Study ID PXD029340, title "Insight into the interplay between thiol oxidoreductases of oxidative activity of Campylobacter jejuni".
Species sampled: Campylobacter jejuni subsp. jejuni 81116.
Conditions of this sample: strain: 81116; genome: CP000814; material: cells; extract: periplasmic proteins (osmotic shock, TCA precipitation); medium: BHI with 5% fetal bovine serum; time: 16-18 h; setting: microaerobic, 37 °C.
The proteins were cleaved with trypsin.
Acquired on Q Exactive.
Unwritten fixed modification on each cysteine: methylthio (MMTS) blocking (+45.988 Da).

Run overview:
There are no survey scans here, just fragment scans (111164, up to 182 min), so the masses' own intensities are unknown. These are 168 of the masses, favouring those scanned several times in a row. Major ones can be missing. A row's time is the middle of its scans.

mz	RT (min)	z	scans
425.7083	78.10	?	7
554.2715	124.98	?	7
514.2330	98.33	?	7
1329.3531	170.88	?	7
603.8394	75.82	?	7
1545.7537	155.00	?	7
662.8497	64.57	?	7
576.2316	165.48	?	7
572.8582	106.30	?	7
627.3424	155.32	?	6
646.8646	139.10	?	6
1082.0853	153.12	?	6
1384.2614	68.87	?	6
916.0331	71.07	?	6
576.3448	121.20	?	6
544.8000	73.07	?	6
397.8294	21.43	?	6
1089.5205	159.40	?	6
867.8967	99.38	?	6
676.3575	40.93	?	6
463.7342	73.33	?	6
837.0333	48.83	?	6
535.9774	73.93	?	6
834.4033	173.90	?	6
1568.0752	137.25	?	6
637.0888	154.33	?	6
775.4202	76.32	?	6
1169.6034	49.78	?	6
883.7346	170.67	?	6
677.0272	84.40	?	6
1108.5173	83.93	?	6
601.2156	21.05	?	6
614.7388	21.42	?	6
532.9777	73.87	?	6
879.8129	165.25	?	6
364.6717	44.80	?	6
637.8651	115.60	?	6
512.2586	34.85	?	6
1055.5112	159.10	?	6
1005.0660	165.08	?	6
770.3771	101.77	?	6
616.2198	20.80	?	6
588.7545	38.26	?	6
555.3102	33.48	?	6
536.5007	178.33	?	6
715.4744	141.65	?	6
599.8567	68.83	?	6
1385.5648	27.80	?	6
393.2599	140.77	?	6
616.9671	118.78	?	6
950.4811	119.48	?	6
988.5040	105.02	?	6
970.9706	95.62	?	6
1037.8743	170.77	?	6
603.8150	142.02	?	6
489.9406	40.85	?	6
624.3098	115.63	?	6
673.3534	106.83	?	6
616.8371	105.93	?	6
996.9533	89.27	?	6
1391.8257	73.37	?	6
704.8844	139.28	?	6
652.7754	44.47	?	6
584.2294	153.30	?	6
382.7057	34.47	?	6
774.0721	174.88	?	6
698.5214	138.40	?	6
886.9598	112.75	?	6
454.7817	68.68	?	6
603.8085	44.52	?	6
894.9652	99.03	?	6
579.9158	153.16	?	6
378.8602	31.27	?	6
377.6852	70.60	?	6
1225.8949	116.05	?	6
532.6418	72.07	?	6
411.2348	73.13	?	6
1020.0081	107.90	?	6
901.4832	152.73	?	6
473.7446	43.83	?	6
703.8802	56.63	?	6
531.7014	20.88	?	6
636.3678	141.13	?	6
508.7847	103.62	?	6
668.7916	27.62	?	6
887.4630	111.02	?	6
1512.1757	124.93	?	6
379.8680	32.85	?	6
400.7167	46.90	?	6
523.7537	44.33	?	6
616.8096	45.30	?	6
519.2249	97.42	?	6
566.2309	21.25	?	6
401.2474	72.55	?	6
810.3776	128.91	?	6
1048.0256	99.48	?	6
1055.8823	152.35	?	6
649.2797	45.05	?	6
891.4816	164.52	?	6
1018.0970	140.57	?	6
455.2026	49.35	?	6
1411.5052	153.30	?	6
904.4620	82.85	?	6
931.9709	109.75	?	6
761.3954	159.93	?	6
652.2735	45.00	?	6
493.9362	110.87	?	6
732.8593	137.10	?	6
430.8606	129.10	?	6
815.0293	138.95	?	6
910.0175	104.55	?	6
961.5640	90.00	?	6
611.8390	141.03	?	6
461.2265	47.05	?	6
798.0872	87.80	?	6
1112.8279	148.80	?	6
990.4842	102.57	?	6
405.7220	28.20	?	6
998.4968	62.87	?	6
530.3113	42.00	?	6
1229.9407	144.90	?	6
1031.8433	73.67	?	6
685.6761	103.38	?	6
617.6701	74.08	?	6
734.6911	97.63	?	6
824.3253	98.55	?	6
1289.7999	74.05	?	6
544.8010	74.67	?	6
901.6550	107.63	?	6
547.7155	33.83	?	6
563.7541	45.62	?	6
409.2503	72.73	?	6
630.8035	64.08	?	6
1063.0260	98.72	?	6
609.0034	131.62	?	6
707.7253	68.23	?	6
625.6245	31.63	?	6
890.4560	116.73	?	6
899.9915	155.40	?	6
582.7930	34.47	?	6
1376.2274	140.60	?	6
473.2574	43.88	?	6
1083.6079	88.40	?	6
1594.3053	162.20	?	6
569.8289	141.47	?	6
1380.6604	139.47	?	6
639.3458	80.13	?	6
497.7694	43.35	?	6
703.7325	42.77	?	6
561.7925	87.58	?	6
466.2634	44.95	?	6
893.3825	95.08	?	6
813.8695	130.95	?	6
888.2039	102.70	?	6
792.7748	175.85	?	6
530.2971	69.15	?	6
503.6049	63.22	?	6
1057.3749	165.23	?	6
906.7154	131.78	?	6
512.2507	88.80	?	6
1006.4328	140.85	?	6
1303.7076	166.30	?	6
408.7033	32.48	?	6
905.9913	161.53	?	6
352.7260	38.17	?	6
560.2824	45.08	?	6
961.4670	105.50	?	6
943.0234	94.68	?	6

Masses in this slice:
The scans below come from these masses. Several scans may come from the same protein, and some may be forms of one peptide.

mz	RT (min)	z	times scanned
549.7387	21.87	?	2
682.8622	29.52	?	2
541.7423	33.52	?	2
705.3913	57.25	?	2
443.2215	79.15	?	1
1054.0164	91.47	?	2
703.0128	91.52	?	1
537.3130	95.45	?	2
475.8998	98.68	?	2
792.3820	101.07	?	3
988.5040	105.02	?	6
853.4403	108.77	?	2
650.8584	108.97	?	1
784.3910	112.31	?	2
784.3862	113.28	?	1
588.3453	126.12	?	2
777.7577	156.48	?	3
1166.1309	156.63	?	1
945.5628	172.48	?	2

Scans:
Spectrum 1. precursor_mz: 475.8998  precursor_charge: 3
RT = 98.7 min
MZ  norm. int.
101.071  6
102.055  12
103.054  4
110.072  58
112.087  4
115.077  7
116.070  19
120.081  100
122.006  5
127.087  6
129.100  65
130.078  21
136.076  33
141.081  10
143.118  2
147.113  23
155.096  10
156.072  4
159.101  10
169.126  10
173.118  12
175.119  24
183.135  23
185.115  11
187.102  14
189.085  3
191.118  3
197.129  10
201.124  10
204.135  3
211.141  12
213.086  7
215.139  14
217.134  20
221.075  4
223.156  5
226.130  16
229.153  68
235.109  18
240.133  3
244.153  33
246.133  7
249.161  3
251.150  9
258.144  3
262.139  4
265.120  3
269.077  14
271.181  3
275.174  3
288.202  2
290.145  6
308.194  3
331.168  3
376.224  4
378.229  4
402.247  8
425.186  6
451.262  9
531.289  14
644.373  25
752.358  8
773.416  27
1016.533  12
Annotated peaks: 175.119 = y1 +R; 288.202 = y2 +L; 402.247 = y3 +N; 531.289 = y4 +E; 644.373 = y5 +I; 773.416 = y6 +E; 451.262 = y7 2+ +K; 1016.533 = y8 +D; 102.055 = imm E; 112.087 = imm R-NH3; 120.081 = imm F
Putative IDs:
- ICFDKEIENLR: 0.99

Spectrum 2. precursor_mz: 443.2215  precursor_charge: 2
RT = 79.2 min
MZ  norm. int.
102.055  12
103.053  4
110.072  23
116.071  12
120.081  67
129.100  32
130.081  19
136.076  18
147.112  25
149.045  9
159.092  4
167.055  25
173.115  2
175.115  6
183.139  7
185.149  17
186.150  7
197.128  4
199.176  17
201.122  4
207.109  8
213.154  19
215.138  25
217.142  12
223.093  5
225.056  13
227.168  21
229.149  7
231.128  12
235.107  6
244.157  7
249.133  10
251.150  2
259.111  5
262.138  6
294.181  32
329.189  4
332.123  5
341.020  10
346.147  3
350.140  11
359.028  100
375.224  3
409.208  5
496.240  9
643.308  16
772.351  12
Annotated peaks: 147.112 = y1 +K; 294.181 = y2 +F; 409.208 = y3 +D; 496.240 = y4 +S; 643.308 = y5 +F; 772.351 = y6 +E; 129.100 = y1-H2O; 215.138 = a2; 102.055 = imm E; 120.081 = imm F
Putative IDs:
- IEFSDFK: 0.98

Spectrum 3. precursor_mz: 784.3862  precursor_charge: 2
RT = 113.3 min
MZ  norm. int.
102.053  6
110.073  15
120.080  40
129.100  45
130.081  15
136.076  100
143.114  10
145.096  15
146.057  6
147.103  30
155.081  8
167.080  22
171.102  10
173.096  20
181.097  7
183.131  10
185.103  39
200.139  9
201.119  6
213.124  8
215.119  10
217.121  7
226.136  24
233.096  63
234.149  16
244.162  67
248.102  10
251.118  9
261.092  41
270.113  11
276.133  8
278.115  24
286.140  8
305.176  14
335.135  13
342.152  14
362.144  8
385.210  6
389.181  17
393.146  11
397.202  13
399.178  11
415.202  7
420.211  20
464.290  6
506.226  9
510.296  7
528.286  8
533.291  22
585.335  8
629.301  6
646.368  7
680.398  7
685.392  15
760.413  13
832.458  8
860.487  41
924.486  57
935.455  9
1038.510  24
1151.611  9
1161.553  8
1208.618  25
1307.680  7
Annotated peaks: 234.149 = y2 +SK; 420.211 = y4 +DA; 533.291 = y5 +I; 646.368 = y6 +I; 760.413 = y7 +N; 1038.510 = y9 +DY; 1151.611 = y10 +L; 1208.618 = y11 +G; 1307.680 = y12 +V; 261.092 = b2 +EM; 217.121 = y2-NH3; 342.152 = b3-H2O; 399.178 = b4-H2O; 233.096 = a2; 286.140 = int. GLD; 385.210 = int. VGLD; 506.226 = int. LDYN; 136.076 = imm Y
Putative IDs:
- EMVGLDYNIIDASK: 0.99

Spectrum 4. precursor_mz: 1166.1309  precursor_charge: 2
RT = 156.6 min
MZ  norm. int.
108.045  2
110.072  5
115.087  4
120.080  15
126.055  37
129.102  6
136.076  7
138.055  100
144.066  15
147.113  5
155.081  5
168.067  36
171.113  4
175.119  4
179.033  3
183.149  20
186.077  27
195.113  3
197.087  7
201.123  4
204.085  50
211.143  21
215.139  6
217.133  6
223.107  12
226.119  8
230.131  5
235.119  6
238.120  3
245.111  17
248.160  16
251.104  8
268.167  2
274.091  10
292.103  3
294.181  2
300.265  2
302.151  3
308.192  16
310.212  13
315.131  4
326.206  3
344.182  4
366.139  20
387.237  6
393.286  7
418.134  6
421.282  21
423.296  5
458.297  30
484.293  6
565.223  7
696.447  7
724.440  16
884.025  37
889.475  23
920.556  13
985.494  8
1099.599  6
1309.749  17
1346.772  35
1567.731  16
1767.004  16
Annotated peaks: 147.113 = y1 +K; 248.160 = y2 +T; 458.297 = y4 +PI; 1346.772 = y12; 884.025 = y16 2+; 251.104 = b2 +SY; 565.223 = b5 +ENA; 985.494 = b9; 129.102 = y1-H2O; 223.107 = a2; 315.131 = int. ENA; 421.282 = int. PPLI; 110.072 = imm H; 136.076 = imm Y
Putative IDs:
- SYENAPPLIPHAIEDLLPITK: 0.90

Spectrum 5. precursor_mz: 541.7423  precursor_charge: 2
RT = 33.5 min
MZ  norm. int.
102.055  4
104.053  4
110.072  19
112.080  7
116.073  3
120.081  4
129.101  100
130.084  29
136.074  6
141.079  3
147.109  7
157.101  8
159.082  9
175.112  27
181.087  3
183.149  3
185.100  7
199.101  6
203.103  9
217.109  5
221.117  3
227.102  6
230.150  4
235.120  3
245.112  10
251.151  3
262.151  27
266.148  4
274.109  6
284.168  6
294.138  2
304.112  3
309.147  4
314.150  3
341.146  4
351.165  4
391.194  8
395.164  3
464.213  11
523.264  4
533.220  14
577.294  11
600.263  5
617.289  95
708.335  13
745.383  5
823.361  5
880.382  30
Annotated peaks: 262.151 = y2 +SR; 464.213 = y4 +SD; 577.294 = y5 +I; 708.335 = y6 +M; 823.361 = y7 +D; 880.382 = y8 +G; 203.103 = b2 +TT; 104.053 = imm M
Putative IDs:
- TTGDMISDSR: 0.99

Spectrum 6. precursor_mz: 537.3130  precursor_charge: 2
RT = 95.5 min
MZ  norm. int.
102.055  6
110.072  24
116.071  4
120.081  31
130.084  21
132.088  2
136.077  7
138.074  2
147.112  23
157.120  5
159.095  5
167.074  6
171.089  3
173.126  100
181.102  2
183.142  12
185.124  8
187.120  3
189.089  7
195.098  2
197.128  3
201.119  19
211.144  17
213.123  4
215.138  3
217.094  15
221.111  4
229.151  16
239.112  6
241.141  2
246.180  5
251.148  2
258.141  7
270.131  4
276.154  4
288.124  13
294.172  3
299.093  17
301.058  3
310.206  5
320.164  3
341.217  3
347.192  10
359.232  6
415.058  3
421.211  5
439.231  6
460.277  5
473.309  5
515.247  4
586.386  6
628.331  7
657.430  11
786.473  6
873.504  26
Annotated peaks: 147.112 = y1 +K; 246.180 = y2 +V; 473.309 = y4 +NL; 586.386 = y5 +L; 657.430 = y6 +A; 786.473 = y7 +E; 873.504 = y8 +S; 130.084 = y1-NH3; 229.151 = y2-NH3; 173.126 = a2; 341.217 = int. LNL; 102.055 = imm E
Putative IDs:
- SLSEALNLVK: 0.99

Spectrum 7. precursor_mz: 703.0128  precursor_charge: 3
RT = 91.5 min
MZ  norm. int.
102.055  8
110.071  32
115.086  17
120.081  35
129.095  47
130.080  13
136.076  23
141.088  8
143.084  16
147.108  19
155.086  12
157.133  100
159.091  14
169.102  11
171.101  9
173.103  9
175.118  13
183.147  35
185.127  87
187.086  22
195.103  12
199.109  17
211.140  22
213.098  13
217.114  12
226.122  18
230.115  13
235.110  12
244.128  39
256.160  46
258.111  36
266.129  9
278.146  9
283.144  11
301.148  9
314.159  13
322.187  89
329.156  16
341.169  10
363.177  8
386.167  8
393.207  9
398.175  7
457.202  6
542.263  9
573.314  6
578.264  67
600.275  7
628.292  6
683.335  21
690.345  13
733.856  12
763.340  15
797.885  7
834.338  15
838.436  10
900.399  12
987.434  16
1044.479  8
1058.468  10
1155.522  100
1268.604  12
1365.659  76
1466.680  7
Annotated peaks: 175.118 = y1 +R; 322.187 = y2 +F; 600.275 = y4 +YD; 763.340 = y5 +Y; 900.399 = y6 +H; 987.434 = y7 +S; 1058.468 = y8 +A; 1155.522 = y9 +P; 578.264 = y9 2+; 1268.604 = y10 +L; 1365.659 = y11 +P; 683.335 = y11 2+; 733.856 = y12 2+ +T; 797.885 = y14 2+ +GA; 185.127 = b2 +AI; 157.133 = a2; 199.109 = int. TP; 230.115 = int. GAT; 301.148 = int. AGAT; 110.071 = imm H; 120.081 = imm F; 136.076 = imm Y
Putative IDs:
- AIAADAGATPLPASHYYDFR: 0.99

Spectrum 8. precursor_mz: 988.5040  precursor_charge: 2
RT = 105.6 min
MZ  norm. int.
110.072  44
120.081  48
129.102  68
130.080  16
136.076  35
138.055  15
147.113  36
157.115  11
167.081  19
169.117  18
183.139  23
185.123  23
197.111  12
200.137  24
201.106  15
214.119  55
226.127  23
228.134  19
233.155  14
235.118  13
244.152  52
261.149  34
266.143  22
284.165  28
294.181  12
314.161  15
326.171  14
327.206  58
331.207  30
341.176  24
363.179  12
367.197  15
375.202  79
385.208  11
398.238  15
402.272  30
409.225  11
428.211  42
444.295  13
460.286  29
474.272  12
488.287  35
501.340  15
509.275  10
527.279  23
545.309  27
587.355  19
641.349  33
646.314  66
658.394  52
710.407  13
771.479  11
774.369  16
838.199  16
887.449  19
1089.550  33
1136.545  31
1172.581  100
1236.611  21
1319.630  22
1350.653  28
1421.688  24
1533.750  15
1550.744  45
Annotated peaks: 646.314 = y6; 774.369 = y7 +Q; 1236.611 = y11; 1350.653 = y12 +N; 1421.688 = y13 +A; 1550.744 = y14 +E; 214.119 = b2 +VN; 327.206 = b3 +L; 887.449 = b8; 1089.550 = b10 +TT; 120.081 = imm F
Putative IDs:
- VNLVEANFTTLQPGESTR: 0.99

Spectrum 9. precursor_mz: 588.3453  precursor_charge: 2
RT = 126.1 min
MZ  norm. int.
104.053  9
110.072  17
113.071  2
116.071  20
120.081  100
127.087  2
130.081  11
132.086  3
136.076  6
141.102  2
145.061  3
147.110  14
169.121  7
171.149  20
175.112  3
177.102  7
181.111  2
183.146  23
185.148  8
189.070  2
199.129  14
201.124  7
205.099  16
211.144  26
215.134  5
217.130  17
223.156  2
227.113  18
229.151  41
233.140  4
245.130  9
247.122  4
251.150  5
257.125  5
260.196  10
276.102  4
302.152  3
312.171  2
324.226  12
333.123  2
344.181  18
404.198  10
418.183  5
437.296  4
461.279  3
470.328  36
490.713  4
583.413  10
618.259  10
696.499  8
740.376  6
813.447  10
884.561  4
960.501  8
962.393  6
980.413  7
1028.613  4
Annotated peaks: 260.196 = y2 +IK; 470.328 = y4 +PL; 583.413 = y5 +L; 696.499 = y6 +I; 884.561 = y8 +GM; 1028.613 = y10 +GS; 205.099 = b2 +FG; 177.102 = a2; 276.102 = int. SGM; 302.152 = int. GMI; 324.226 = int. ILP; 333.123 = int. GSGM; 104.053 = imm M; 120.081 = imm F
Putative IDs:
- FGSGMILPLIK: 0.99

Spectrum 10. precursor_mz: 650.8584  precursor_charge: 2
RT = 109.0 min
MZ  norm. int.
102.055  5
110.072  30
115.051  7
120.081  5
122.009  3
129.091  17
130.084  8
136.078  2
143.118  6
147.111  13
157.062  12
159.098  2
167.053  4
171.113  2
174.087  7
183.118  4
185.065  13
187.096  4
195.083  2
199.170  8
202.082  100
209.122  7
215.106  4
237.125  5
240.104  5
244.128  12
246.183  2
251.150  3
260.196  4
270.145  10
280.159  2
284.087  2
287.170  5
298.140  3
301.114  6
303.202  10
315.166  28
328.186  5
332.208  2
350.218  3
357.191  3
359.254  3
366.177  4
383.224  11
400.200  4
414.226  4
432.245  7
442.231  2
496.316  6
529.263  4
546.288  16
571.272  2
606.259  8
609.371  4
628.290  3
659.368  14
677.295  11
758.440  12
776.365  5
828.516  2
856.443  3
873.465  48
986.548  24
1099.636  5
Annotated peaks: 147.111 = y1 +K; 246.183 = y2 +V; 303.202 = y3 +G; 432.245 = y4 +E; 546.288 = y5 +N; 659.368 = y6 +I; 758.440 = y7 +V; 873.465 = y8 +D; 986.548 = y9 +I; 1099.636 = y10 +L; 202.082 = b2 +SN; 315.166 = b3 +L; 130.084 = y1-NH3; 529.263 = y5-NH3; 856.443 = y8-NH3; 298.140 = b3-NH3; 174.087 = a2; 287.170 = a3; 301.114 = int. NEG; 328.186 = int. IDV; 442.231 = int. DVIN; 102.055 = imm E
Putative IDs:
- SNLIDVINEGVK: 0.99

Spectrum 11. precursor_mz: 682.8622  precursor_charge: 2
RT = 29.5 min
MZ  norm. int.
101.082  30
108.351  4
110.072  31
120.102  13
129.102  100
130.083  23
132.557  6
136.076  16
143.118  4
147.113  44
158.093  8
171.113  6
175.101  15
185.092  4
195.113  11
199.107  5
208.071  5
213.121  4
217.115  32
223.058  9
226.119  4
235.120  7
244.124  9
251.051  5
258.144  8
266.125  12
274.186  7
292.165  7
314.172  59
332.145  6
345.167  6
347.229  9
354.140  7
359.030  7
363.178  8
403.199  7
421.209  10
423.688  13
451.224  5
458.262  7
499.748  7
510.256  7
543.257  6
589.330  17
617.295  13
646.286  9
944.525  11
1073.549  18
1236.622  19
Annotated peaks: 147.113 = y1 +K; 347.229 = y3 +TV; 589.330 = y5 +NQ; 944.525 = y8 +NQL; 1073.549 = y9 +E; 1236.622 = y10 +Y; 292.165 = b2 +KY; 421.209 = b3 +E; 129.102 = y1-H2O; 458.262 = y4-NH3; 403.199 = b3-H2O; 646.286 = b5-NH3; 136.076 = imm Y
Putative IDs:
- KYENQLNQTVK: 0.99

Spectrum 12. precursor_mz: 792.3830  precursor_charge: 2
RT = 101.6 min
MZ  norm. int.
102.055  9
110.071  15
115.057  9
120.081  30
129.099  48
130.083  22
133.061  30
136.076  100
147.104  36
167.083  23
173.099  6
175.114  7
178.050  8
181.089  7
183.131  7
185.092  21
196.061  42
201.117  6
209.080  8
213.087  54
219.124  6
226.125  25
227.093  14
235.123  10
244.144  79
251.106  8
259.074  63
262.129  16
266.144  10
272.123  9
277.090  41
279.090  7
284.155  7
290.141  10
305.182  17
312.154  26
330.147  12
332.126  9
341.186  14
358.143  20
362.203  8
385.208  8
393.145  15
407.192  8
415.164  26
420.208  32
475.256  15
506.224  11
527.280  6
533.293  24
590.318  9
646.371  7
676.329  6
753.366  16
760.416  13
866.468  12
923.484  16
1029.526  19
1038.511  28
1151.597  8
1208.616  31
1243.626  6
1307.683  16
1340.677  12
Compared with scan 3, the neutral mass is about 15.99 Da heavier. Recurring here: that scan's y4, y5, y6, y7, y9, y10, y11 and y12.
Annotated peaks: 305.182 = y3 +ASK; 420.208 = y4 +D; 533.293 = y5 +I; 646.371 = y6 +I; 760.416 = y7 +N; 923.484 = y8 +Y; 1038.511 = y9 +D; 1151.597 = y10 +L; 1208.616 = y11 +G; 1307.683 = y12 +V; 213.087 = b2-CH4SO; 259.074 = b2-H2O; 312.154 = b3-CH4SO; 358.143 = b3-H2O; 415.164 = b4-H2O; 102.055 = a1; 385.208 = int. VGLD; 506.224 = int. LDYN; 136.076 = imm Y
Putative IDs:
- EM(ox)VGLDYNIIDASK: 0.99

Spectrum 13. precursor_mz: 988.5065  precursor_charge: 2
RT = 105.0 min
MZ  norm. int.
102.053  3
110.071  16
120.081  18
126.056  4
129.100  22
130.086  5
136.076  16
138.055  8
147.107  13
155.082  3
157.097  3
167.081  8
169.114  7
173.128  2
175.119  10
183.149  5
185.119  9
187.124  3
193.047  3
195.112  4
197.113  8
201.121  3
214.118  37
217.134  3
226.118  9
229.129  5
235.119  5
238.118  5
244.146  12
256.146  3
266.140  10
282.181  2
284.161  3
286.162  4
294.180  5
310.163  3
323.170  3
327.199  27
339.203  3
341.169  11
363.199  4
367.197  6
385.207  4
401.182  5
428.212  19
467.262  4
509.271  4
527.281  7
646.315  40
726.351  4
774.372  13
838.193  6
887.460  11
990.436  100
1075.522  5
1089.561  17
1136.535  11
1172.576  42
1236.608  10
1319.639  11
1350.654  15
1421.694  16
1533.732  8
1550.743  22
The same precursor as scan 8. The peaks in common include scan 8's b8, b10, y6, y7, y11, y12, y13 and y14.
Annotated peaks: 175.119 = y1 +R; 363.199 = y3 +ST; 646.315 = y6 +PGE; 774.372 = y7 +Q; 1236.608 = y11; 1350.654 = y12 +N; 1421.694 = y13 +A; 1550.743 = y14 +E; 214.118 = b2 +VN; 327.199 = b3 +L; 887.460 = b8; 1089.561 = b10 +TT; 1533.732 = y14-NH3; 339.203 = int. LQP; 120.081 = imm F
Putative IDs:
- VNLVEANFTTLQPGESTR: 0.99

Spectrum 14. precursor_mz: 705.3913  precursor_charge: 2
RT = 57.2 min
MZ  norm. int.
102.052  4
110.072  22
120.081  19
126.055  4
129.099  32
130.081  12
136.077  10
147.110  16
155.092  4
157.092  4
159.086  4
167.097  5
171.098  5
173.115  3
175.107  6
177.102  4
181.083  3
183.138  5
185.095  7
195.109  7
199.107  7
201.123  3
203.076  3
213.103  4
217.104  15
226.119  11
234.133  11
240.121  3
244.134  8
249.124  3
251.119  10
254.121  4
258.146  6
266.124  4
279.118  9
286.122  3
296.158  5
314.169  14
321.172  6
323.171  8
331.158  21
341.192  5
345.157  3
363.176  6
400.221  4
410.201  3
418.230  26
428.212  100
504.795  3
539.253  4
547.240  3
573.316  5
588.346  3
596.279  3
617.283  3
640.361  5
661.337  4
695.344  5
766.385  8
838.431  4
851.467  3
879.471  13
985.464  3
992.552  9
Annotated peaks: 418.230 = y4; 504.795 = y10 2+; 539.253 = b6; 596.279 = b7 +G; 695.344 = b8 +V; 766.385 = b9 +A; 879.471 = b10 +L; 992.552 = b11 +I; 400.221 = y4-H2O; 851.467 = a10; 110.072 = imm H
Putative IDs:
- AGVSSHGVALIPSSK: 0.99

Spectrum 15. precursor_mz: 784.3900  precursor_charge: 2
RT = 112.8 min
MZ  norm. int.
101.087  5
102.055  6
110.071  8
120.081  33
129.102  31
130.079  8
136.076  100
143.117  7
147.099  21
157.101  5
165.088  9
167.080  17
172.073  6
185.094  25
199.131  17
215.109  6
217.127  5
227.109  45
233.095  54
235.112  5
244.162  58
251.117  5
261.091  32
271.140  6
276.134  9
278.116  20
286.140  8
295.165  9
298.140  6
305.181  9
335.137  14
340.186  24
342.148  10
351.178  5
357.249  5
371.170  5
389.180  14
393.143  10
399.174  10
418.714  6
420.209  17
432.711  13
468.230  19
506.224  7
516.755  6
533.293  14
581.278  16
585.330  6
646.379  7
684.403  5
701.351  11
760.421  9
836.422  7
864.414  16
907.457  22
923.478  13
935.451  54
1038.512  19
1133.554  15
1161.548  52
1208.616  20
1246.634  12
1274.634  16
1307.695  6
Same precursor as scan 3. Shared peaks include that scan's b2, y4, y5, y6, y7, y9, y11 and y12.
Annotated peaks: 305.181 = y3 +ASK; 420.209 = y4 +D; 533.293 = y5 +I; 646.379 = y6 +I; 760.421 = y7 +N; 923.478 = y8 +Y; 1038.512 = y9 +D; 1208.616 = y11 +GL; 1307.695 = y12 +V; 261.091 = b2 +EM; 129.102 = y1-H2O; 342.148 = b3-H2O; 399.174 = b4-H2O; 102.055 = a1; 233.095 = a2; 286.140 = int. GLD; 393.143 = int. DYN; 506.224 = int. LDYN; 136.076 = imm Y
Putative IDs:
- EMVGLDYNIIDASK: 0.99

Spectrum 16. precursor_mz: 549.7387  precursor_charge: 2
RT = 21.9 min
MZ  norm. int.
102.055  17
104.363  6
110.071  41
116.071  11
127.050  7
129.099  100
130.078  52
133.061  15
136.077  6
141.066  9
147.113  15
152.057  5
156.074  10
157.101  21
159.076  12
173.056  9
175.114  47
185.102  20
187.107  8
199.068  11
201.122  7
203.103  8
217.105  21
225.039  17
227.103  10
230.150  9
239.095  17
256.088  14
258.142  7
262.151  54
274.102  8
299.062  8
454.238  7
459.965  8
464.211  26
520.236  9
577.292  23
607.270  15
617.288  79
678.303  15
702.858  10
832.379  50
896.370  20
Compared with scan 5, this peptide measures about 15.99 Da heavier. Recurring here: that scan's b2, y2, y4 and y5. Moved by the same mass: scan 5's y8 to 896.370.
Annotated peaks: 262.151 = y2 +SR; 464.211 = y4 +SD; 577.292 = y5 +I; 896.370 = y8 +GDM(ox); 203.103 = b2 +TT; 832.379 = y8-CH4SO
Putative IDs:
- TTGDM(ox)ISDSR: 0.90

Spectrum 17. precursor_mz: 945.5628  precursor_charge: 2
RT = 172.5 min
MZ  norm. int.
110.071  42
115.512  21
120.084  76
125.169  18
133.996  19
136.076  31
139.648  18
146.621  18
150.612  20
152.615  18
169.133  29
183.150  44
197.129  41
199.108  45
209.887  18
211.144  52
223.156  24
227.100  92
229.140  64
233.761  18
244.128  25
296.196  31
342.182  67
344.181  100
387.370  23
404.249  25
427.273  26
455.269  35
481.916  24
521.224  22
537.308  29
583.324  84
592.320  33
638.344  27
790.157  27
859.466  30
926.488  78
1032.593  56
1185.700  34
Annotated peaks: 404.249 = y4; 1185.700 = y12; 211.144 = b2 +LP; 342.182 = b3 +M; 455.269 = b4 +I; 592.320 = b5 +H; 183.150 = a2; 427.273 = a4; 110.071 = imm H
Putative IDs:
- LPMIHLSQLVGLALGLSK: 0.90

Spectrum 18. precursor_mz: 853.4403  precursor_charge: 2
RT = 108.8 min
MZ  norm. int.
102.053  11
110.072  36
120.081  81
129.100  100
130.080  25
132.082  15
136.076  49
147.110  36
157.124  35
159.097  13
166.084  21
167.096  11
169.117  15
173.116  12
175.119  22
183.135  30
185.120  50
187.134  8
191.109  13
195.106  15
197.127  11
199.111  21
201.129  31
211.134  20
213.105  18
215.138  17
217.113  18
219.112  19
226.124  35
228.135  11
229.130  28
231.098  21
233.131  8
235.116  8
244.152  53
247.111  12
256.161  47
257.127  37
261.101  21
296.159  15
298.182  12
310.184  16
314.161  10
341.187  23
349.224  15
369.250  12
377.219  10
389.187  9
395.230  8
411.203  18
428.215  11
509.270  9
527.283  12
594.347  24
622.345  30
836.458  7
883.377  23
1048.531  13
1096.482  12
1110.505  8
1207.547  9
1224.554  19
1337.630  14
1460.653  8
Annotated peaks: 883.377 = y7; 1110.505 = y9 +NI; 1224.554 = y10 +N; 1337.630 = y11 +L; 369.250 = b4; 136.076 = imm Y
Putative IDs:
- ALAILNNITQNDDYK: 0.90

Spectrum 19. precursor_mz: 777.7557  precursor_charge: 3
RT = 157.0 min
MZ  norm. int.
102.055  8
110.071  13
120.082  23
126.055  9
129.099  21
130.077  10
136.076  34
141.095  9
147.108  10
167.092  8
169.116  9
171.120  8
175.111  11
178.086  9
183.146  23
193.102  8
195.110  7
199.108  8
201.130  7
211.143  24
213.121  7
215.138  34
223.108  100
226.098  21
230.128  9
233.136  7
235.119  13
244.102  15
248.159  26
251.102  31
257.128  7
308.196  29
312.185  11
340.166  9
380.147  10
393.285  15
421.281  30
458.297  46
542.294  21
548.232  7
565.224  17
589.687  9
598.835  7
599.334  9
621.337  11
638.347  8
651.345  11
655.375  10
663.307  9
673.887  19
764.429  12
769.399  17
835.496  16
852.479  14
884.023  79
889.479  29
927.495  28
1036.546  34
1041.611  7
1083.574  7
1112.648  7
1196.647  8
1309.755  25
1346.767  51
The same neutral mass as scan 4, at another charge and at about the same time. The peaks in common include scan 4's b2, b5, y2, y4, y12 and y16 2+.
Annotated peaks: 248.159 = y2 +TK; 458.297 = y4 +PI; 1041.611 = y9; 1112.648 = y10 +A; 1346.767 = y12 +PH; 673.887 = y12 2+; 835.496 = y15 2+ +PLI; 884.023 = y16 2+ +P; 251.102 = b2 +SY; 380.147 = b3 +E; 565.224 = b5 +NA; 223.108 = a2; 308.196 = int. PPL; 421.281 = int. PPLI; 663.307 = int. PHAIED; 102.055 = imm E; 110.071 = imm H; 136.076 = imm Y
Putative IDs:
- SYENAPPLIPHAIEDLLPITK: 0.90

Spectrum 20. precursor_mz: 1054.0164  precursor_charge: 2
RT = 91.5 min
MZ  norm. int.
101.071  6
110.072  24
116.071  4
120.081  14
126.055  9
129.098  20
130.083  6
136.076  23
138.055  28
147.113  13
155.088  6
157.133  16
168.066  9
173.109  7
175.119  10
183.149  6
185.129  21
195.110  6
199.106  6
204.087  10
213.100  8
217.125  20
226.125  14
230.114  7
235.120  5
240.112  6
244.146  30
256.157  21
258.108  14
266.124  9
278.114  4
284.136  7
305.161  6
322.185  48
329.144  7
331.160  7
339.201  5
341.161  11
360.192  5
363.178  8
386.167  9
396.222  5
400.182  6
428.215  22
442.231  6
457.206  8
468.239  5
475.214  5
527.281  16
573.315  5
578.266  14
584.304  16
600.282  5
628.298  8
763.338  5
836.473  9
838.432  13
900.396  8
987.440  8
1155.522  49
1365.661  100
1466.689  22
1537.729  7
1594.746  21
The same neutral mass as scan 7, in a different charge state and at about the same time. Recurring here: scan 7's y1, y2, y4, y5, y6, y7, y9 and y11.
Annotated peaks: 175.119 = y1 +R; 322.185 = y2 +F; 600.282 = y4 +YD; 763.338 = y5 +Y; 900.396 = y6 +H; 987.440 = y7 +S; 1155.522 = y9 +PA; 1365.661 = y11 +PL; 1466.689 = y12 +T; 1537.729 = y13 +A; 1594.746 = y14 +G; 185.129 = b2 +AI; 442.231 = b5 +AAD; 305.161 = y2-NH3; 157.133 = a2; 199.106 = int. TP; 230.114 = int. GAT; 258.108 = int. AAD; 329.144 = int. AADA; 110.072 = imm H; 120.081 = imm F; 136.076 = imm Y
Putative IDs:
- AIAADAGATPLPASHYYDFR: 0.99

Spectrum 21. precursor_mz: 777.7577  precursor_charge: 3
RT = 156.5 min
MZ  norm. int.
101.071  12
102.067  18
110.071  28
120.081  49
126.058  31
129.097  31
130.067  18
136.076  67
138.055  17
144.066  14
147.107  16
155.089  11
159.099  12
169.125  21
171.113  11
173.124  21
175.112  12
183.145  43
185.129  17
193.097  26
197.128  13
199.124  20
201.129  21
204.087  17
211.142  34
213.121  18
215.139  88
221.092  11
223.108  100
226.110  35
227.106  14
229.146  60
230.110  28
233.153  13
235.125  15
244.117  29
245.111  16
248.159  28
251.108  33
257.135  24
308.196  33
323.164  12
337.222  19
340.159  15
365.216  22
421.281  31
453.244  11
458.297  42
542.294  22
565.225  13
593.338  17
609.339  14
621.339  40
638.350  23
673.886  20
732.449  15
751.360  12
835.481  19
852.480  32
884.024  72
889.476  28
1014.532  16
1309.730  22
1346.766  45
The same neutral mass as scan 4, at another charge and at about the same time. Recurring here: scan 4's b5, y2, y4, y12 and y16 2+.
Annotated peaks: 248.159 = y2 +TK; 458.297 = y4 +PI; 1346.766 = y12; 673.886 = y12 2+; 884.024 = y16 2+; 565.225 = b5; 223.108 = a2; 308.196 = int. PPL; 421.281 = int. PPLI; 110.071 = imm H; 136.076 = imm Y
Putative IDs:
- SYENAPPLIPHAIEDLLPITK: 0.90

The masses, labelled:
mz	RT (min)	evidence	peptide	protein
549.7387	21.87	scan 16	TTGDM(ox)ISDSR	Periplasmic nitrate reductase, electron transfer subunit (A0A623BDP8)
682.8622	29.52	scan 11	KYENQLNQTVK	Cj0983
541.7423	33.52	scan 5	TTGDMISDSR	Periplasmic nitrate reductase, electron transfer subunit (A0A623BDP8)
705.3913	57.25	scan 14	AGVSSHGVALIPSSK	Lactate utilization protein C (A0A5Y9BU62)
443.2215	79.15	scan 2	IEFSDFK	Cj0983
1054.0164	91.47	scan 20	AIAADAGATPLPASHYYDFR	Periplasmic nitrate reductase, electron transfer subunit (A0A623BDP8)
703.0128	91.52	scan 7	AIAADAGATPLPASHYYDFR	Periplasmic nitrate reductase, electron transfer subunit (A0A623BDP8)
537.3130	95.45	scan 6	SLSEALNLVK	Lactate utilization protein C (A0A5Y9BU62)
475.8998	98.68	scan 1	ICFDKEIENLR	Lactate utilization protein C (A0A5Y9BU62)
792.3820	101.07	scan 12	EM(ox)VGLDYNIIDASK	Heterodisulfide reductase subunit B (A0AAN3U8C3)
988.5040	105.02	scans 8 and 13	VNLVEANFTTLQPGESTR	Periplasmic nitrate reductase, electron transfer subunit (A0A623BDP8)
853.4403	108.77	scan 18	ALAILNNITQNDDYK	Cj0983
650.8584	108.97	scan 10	SNLIDVINEGVK	Periplasmic nitrate reductase, electron transfer subunit (A0A623BDP8)
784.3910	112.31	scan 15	EMVGLDYNIIDASK	Heterodisulfide reductase subunit B (A0AAN3U8C3)
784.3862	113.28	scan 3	EMVGLDYNIIDASK	Heterodisulfide reductase subunit B (A0AAN3U8C3)
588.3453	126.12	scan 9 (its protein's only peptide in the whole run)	FGSGMILPLIK	Molybdopterin molybdenumtransferase (A0A5T0IT63) (rests on one peptide)
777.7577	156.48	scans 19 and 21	SYENAPPLIPHAIEDLLPITK	Periplasmic nitrate reductase, electron transfer subunit (A0A623BDP8)
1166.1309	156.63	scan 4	SYENAPPLIPHAIEDLLPITK	Periplasmic nitrate reductase, electron transfer subunit (A0A623BDP8)
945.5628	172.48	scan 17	LPMIHLSQLVGLALGLSK	Heterodisulfide reductase subunit B (A0AAN3U8C3)

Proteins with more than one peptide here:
- Scans 1, 6 and 14: 3 peptides of Lactate utilization protein C (FZL57_07650, A0A5Y9BU62). These scans cover residues 104-114, 129-143 and 168-177 of its 218 residues.
- Scans 2, 11 and 18: 3 peptides of Uncharacterized lipoprotein Cj0983 (Cj0983, P45492). These scans cover residues 29-39, 53-59 and 303-317 of its 372 residues.
- Scans 3, 12, 15 and 17: 2 peptides of Heterodisulfide reductase subunit B (JYC20_001555, A0AAN3U8C3). These scans cover residues 252-283 of its 285 residues.
- Scans 4, 5, 7, 8, 10, 13, 16, 19, 20 and 21: 5 peptides of Periplasmic nitrate reductase, electron transfer subunit (F7513_08010, A0A623BDP8). These scans cover residues 44-61, 65-85, 97-116, 120-129 and 163-174 of its 174 residues.